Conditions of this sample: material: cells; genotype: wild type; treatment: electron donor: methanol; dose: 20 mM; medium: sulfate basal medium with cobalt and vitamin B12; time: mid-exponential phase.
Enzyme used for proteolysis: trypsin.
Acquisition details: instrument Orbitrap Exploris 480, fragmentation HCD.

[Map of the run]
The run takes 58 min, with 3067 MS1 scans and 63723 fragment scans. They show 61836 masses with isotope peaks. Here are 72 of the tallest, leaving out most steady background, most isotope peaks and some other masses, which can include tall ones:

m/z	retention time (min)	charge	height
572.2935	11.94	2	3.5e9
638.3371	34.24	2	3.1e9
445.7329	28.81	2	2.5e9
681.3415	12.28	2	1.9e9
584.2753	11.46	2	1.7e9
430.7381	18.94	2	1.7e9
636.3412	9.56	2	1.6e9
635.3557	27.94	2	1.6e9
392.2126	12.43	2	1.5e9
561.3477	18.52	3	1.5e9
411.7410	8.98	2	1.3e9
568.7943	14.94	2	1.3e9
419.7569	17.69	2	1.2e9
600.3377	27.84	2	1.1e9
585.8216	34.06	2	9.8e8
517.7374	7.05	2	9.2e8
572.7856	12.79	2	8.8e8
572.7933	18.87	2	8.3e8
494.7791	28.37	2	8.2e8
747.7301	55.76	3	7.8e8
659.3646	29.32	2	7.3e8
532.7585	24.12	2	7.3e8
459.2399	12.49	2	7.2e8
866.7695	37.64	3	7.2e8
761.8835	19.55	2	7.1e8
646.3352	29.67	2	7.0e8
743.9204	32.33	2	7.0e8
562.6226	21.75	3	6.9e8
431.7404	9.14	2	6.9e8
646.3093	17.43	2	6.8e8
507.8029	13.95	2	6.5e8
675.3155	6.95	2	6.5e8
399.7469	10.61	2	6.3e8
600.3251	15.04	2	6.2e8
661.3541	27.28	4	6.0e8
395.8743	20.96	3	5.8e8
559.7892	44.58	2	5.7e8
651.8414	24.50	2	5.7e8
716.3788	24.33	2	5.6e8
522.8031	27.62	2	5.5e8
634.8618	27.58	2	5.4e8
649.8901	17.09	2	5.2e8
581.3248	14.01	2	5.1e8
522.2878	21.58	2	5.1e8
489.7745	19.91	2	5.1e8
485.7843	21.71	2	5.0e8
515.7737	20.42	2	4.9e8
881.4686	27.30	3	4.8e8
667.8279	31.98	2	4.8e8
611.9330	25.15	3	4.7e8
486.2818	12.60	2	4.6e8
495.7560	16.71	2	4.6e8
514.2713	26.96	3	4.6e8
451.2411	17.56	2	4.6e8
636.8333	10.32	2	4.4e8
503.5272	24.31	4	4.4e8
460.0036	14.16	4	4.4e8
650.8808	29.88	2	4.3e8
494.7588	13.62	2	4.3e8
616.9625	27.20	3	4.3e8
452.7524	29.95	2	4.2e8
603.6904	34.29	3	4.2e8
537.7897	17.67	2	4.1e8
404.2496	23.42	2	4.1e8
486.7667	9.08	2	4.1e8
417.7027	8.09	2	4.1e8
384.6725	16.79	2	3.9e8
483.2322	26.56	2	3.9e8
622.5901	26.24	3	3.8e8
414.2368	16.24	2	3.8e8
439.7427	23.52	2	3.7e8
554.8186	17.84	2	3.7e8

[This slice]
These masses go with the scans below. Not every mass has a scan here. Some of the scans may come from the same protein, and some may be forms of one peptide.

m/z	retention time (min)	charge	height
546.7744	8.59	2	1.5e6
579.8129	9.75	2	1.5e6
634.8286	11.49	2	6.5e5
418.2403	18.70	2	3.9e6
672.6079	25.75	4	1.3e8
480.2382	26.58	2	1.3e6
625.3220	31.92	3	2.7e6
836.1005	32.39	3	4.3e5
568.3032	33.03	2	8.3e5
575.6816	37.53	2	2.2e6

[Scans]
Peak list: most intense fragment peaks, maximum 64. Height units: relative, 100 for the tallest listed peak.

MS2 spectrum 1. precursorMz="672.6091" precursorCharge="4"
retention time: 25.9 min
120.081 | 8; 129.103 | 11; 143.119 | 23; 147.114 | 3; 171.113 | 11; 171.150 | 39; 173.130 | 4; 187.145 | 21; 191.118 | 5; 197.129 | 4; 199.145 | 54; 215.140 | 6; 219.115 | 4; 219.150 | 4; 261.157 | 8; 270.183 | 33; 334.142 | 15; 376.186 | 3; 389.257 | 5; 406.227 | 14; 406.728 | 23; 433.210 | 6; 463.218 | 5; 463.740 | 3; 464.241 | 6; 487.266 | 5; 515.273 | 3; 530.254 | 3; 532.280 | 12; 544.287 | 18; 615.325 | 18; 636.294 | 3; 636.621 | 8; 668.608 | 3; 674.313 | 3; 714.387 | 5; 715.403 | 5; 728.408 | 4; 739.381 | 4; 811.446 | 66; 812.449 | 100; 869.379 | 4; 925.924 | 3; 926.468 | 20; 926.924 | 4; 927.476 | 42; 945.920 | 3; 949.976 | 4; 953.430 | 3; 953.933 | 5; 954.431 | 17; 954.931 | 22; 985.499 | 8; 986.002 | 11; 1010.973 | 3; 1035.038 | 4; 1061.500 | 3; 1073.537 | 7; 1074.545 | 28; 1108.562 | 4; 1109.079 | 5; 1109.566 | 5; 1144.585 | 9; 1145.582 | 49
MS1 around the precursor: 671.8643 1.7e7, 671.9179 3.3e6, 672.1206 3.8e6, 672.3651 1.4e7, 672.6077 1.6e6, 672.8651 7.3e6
Putative peptide: unassigned
Part of the spectrum fits: VVAFDPVAGPNTR [z=2] - 199.145 b2+ | 270.183 b3+ | 532.280 b5+ | 544.287 y5+ | 615.325 y6+ | 714.387 y7+ | 811.446 y8+ | 926.468 y9+ | 1073.537 y10+

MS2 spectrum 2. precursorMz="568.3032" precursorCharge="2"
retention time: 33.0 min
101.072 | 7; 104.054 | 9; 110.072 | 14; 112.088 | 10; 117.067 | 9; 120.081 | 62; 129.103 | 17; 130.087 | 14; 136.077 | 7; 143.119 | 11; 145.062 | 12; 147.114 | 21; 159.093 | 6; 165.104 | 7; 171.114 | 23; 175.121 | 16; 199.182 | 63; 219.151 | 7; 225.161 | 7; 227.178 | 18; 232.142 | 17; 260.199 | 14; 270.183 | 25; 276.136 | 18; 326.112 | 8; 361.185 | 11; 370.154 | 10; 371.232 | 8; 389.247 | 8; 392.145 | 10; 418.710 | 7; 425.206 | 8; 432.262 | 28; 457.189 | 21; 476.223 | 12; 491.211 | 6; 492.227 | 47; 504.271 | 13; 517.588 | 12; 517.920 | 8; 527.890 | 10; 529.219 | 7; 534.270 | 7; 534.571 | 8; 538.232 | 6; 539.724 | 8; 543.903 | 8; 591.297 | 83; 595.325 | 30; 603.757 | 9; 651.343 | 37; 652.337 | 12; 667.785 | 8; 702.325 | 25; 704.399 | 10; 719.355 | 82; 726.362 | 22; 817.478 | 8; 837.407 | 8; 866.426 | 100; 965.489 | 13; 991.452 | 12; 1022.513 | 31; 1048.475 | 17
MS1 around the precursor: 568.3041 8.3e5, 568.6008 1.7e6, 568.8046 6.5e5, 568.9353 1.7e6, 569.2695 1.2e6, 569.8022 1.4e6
Putative peptide: LGVFQVMEGR
ID confidence: very strong
Not ruled out: -
Source protein: ABC transporter ATP-binding protein (C3Y92_15975, A0A4P6HNJ8, Solidesulfovibrio carbinolicus)
Peaks accounted for: 101.072 immonium Q | 104.054 immonium M | 112.088 immonium R-NH3 | 120.081 immonium F | 143.119 a2+ | 171.114 b2+ | 175.121 y1+ | 232.142 y2+ | 270.183 b3+ | 276.136 int. FQ | 361.185 y3+ | 425.206 y7-NH3++ | 492.227 y4+ | 591.297 y5+ | 702.325 y6-NH3+ | 719.355 y6+ | 866.426 y7+ | 965.489 y8+ | 1022.513 y9+

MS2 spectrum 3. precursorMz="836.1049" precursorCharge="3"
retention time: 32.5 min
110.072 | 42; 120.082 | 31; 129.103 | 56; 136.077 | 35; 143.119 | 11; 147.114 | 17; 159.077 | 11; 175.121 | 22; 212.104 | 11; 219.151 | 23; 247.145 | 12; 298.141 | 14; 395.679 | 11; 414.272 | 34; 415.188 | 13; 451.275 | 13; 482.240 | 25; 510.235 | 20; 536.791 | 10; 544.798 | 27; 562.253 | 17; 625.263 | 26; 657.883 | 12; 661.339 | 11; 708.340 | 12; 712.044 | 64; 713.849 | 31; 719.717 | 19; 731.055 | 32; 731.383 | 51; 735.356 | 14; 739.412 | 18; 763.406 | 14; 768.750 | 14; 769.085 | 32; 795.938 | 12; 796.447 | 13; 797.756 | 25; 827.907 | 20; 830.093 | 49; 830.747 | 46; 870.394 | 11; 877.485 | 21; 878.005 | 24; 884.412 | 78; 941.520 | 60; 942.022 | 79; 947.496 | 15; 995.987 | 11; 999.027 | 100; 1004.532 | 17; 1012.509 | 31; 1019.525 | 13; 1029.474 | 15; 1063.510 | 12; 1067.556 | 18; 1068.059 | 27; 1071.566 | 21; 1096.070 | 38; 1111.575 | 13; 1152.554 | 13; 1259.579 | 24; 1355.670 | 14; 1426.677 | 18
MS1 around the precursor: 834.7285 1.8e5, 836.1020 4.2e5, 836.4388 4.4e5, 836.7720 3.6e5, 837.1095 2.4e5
Putative peptide: DSLGHDGAYIYILPPSRAELYR
ID confidence: very strong
Not ruled out: -
Source protein: Guanylate kinase (gmk, A0A4P6HHW2, Solidesulfovibrio carbinolicus)
Peaks accounted for: 110.072 immonium H | 136.077 immonium Y | 175.121 y1+ | 298.141 b3-H2O+ | 451.275 y3+ | 482.240 a5+ | 510.235 b5+ | 544.798 y9++ | 625.263 b6+ | 657.883 y11++ | 731.055 y19+++ | 731.383 y19+++ M+1 | 739.412 y12++ | 768.750 y20+++ | 769.085 y20+++ M+1 | 795.938 y13++ | 796.447 y13++ M+1 | 797.756 y21+++ | 830.093 precursor-H2O+++ | 877.485 y14++ | 941.520 y16++ | 942.022 y16++ M+1 | 999.027 y17++ | 1019.525 b19-H2O++ | 1029.474 b10+ | 1067.556 y18++ | 1068.059 y18++ M+1 | 1071.566 y9-NH3+ | 1096.070 y19++

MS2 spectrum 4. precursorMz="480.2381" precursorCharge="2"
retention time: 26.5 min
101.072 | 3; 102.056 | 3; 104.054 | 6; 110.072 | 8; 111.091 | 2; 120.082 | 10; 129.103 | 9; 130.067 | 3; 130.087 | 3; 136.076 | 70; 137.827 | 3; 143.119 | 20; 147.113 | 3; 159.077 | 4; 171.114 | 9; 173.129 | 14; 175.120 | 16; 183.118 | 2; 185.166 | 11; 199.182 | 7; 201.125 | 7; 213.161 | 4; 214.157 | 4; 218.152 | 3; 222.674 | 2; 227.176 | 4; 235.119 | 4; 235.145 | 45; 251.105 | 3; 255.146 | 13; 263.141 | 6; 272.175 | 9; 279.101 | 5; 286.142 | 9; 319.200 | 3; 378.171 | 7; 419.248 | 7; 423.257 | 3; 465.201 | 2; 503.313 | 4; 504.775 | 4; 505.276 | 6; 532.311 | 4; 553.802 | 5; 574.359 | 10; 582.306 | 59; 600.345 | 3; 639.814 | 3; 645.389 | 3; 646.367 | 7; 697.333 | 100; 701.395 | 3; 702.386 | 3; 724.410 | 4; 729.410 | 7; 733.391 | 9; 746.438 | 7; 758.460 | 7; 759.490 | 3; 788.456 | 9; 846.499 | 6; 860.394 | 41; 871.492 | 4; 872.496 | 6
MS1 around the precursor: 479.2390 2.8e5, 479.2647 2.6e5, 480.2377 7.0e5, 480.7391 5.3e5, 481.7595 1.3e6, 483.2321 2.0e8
Putative peptide: VYDYFPR
ID confidence: very strong
Not ruled out: -
Source protein: ABC transporter ATP-binding protein (C3Y92_15975, A0A4P6HNJ8, Solidesulfovibrio carbinolicus)
Peaks accounted for: 120.082 immonium F | 136.076 immonium Y | 175.120 y1+ | 235.145 a2+ | 251.105 int. YD-CO | 255.146 y2-NH3+ | 263.141 b2+ | 272.175 y2+ | 279.101 int. YD | 378.171 b3+ | 419.248 y3+ | 582.306 y4+ | 697.333 y5+ | 860.394 y6+

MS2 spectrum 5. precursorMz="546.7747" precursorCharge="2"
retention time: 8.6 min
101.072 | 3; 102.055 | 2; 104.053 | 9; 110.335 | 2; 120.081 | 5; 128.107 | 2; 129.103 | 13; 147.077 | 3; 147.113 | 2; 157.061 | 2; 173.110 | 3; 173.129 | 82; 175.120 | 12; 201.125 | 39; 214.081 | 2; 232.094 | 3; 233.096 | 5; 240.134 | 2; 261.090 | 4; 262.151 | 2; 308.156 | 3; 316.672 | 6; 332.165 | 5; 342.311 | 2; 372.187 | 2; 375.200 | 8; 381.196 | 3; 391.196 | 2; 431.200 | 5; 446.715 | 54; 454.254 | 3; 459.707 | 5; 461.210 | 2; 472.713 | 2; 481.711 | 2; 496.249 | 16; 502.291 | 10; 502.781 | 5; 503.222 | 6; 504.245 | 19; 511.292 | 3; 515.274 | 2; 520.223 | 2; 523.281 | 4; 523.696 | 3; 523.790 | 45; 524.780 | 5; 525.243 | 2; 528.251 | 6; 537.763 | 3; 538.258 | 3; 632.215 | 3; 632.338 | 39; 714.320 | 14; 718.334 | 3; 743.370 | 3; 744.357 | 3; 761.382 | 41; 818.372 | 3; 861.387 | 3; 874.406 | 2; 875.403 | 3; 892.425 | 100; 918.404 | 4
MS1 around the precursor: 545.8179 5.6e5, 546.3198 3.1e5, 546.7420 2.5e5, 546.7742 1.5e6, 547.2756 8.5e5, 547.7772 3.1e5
Putative peptide: TVMEKEAER
ID confidence: very strong
Not ruled out: -
Source protein: Histone deacetylase (C3Y92_19705, A0A4P6HPW3, Solidesulfovibrio carbinolicus)
Peaks accounted for: 102.055 immonium E | 104.053 immonium M | 173.129 a2+ | 175.120 y1+ | 201.125 b2+ | 233.096 int. ME-CO | 261.090 int. ME | 308.156 y5-NH3++ | 316.672 y5++ | 332.165 b3+ | 372.187 y6-H2O++ | 375.200 y3+ | 381.196 y6++ | 446.715 y7++ | 461.210 b4+ | 496.249 y8++ | 504.245 y4+ | 537.763 precursor-H2O++ | 538.258 precursor-NH3++ | 632.338 y5+ | 743.370 y6-H2O+ | 744.357 y6-NH3+ | 761.382 y6+ | 874.406 y7-H2O+ | 875.403 y7-NH3+ | 892.425 y7+

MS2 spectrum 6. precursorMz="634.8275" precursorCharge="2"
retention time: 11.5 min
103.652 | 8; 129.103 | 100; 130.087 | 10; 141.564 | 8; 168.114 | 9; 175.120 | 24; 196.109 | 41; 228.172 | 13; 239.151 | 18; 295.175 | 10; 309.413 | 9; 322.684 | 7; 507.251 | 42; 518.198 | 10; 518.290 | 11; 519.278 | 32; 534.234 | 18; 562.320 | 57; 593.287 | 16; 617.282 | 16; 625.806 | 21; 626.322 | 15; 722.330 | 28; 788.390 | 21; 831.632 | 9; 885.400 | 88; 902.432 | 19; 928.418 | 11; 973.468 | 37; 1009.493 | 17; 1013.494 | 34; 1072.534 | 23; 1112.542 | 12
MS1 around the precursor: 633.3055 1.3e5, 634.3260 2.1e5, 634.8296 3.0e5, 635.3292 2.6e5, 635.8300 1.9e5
Putative peptide: GVVKYETESTR
ID confidence: strong
Not ruled out: -
Source protein: Histone deacetylase (C3Y92_19705, A0A4P6HPW3, Solidesulfovibrio carbinolicus)
Peaks accounted for: 129.103 a2+ | 175.120 y1+ | 228.172 a3+ | 507.251 y8++ | 593.287 y5+ | 626.322 precursor-NH3++ | 722.330 y6+ | 885.400 y7+ | 1013.494 y8+

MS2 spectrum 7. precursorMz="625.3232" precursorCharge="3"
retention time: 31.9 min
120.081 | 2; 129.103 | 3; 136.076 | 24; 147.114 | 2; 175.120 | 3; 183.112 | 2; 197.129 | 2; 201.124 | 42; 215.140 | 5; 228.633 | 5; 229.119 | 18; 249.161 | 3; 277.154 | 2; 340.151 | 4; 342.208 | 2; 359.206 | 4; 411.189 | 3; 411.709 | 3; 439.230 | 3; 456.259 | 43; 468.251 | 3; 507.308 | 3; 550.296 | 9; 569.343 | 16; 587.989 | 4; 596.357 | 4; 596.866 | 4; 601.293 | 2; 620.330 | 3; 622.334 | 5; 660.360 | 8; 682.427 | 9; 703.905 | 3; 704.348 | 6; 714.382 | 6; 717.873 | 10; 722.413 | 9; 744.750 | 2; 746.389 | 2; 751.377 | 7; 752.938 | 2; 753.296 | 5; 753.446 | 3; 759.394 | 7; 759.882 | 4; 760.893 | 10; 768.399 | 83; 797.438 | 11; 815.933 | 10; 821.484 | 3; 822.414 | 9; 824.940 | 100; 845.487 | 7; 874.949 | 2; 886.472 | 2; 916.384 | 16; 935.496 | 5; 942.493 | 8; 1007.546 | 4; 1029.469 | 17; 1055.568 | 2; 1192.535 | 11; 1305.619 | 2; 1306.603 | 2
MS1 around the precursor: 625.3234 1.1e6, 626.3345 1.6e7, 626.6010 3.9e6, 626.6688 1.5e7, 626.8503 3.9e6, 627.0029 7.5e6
Compared with scan 3, the neutral mass is about 632.35 Da lighter. Recurring here: that scan's b10+ and y1+. Moved by the same mass, divided by the ion's charge: that scan's y9++ to 228.633 (y4++ here).
Putative peptide: DSLGHDGAYIYILPPSR
ID confidence: strong
Not ruled out: -
Source protein: Guanylate kinase (gmk, A0A4P6HHW2, Solidesulfovibrio carbinolicus)
Peaks accounted for: 136.076 immonium Y | 175.120 y1+ | 228.633 y4++ | 359.206 y3+ | 439.230 y4-NH3+ | 456.259 y4+ | 569.343 y5+ | 682.427 y6+ | 845.487 y7+ | 916.384 b9+ | 1029.469 b10+ | 1192.535 b11+ | 1305.619 b12+

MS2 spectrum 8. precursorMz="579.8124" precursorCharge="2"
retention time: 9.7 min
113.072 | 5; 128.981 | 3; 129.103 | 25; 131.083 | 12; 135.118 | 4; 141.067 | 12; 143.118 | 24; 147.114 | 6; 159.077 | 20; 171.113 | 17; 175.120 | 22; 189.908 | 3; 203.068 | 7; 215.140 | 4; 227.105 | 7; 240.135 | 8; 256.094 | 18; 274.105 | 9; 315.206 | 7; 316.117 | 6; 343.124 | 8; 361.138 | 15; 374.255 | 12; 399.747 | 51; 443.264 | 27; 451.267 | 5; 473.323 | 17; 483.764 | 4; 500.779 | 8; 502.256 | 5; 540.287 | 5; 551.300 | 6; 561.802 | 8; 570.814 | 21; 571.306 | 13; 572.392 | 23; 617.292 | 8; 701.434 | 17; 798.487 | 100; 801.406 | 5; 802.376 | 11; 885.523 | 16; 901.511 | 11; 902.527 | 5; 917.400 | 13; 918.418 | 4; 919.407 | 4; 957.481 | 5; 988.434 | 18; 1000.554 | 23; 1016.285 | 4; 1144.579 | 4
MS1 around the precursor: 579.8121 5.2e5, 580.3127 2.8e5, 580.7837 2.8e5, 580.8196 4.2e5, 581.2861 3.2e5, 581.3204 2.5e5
Putative peptide: GTDSPEVVAKR
ID confidence: very strong
Not ruled out: -
Source protein: Guanylate kinase (gmk, A0A4P6HHW2, Solidesulfovibrio carbinolicus)
Peaks accounted for: 131.083 a2+ | 141.067 b2-H2O+ | 143.118 int. VA-CO | 159.077 b2+ | 171.113 int. VA | 175.120 y1+ | 203.068 int. DS | 227.105 int. PE | 256.094 b3-H2O+ | 274.105 b3+ | 343.124 b4-H2O+ | 361.138 b4+ | 374.255 y3+ | 399.747 y7++ | 443.264 y8++ | 473.323 y4+ | 500.779 y9++ | 551.300 y10++ | 572.392 y5+ | 701.434 y6+ | 798.487 y7+ | 885.523 y8+ | 1000.554 y9+

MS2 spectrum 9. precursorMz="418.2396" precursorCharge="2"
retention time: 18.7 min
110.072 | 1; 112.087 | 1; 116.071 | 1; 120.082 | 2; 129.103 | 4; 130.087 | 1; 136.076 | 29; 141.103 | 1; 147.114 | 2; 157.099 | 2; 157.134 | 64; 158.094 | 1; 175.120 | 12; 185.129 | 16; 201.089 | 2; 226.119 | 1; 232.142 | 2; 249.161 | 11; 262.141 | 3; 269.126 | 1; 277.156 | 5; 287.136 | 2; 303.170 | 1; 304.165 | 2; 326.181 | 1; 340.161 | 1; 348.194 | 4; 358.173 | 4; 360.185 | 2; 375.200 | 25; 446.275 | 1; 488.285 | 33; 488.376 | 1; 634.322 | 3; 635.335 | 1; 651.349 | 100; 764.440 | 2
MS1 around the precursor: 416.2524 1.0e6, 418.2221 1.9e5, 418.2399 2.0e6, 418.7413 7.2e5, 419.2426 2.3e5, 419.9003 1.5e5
Putative peptide: AIYLAER
ID confidence: very strong
Not ruled out: -
Source protein: Guanylate kinase (gmk, A0A4P6HHW2, Solidesulfovibrio carbinolicus)
Peaks accounted for: 112.087 immonium R-NH3 | 136.076 immonium Y | 157.134 a2+ | 158.094 y1-NH3+ | 175.120 y1+ | 185.129 b2+ | 201.089 int. AE | 249.161 int. IY-CO | 277.156 int. IY | 287.136 y2-NH3+ | 304.165 y2+ | 326.181 y5++ | 348.194 b3+ | 358.173 y3-NH3+ | 375.200 y3+ | 488.285 y4+ | 634.322 y5-NH3+ | 651.349 y5+ | 764.440 y6+

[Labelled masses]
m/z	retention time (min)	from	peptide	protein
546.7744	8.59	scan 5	TVMEKEAER	Histone deacetylase (A0A4P6HPW3)
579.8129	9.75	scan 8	GTDSPEVVAKR	gmk
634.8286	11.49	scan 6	GVVKYETESTR	Histone deacetylase (A0A4P6HPW3)
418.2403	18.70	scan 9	AIYLAER	gmk
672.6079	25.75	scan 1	unknown	-
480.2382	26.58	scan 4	VYDYFPR	ABC transporter ATP-binding protein (A0A4P6HNJ8)
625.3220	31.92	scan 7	DSLGHDGAYIYILPPSR	gmk
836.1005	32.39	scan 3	DSLGHDGAYIYILPPSRAELYR	gmk
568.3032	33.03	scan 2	LGVFQVMEGR	ABC transporter ATP-binding protein (A0A4P6HNJ8)
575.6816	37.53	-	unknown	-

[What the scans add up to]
- Scans 2 and 4: 2 peptides of ABC transporter ATP-binding protein (C3Y92_15975, A0A4P6HNJ8, Solidesulfovibrio carbinolicus). These scans cover residues 91-100 and 131-137 of its 272 residues.
- Scans 3, 7, 8 and 9: 4 peptides of Guanylate kinase (gmk, A0A4P6HHW2, Solidesulfovibrio carbinolicus). These scans cover residues 114-135, 141-151 and 183-189 of its 210 residues.
- Scans 5 and 6: 2 peptides of Histone deacetylase (C3Y92_19705, A0A4P6HPW3, Solidesulfovibrio carbinolicus). These scans cover residues 93-101 and 376-386 of its 438 residues.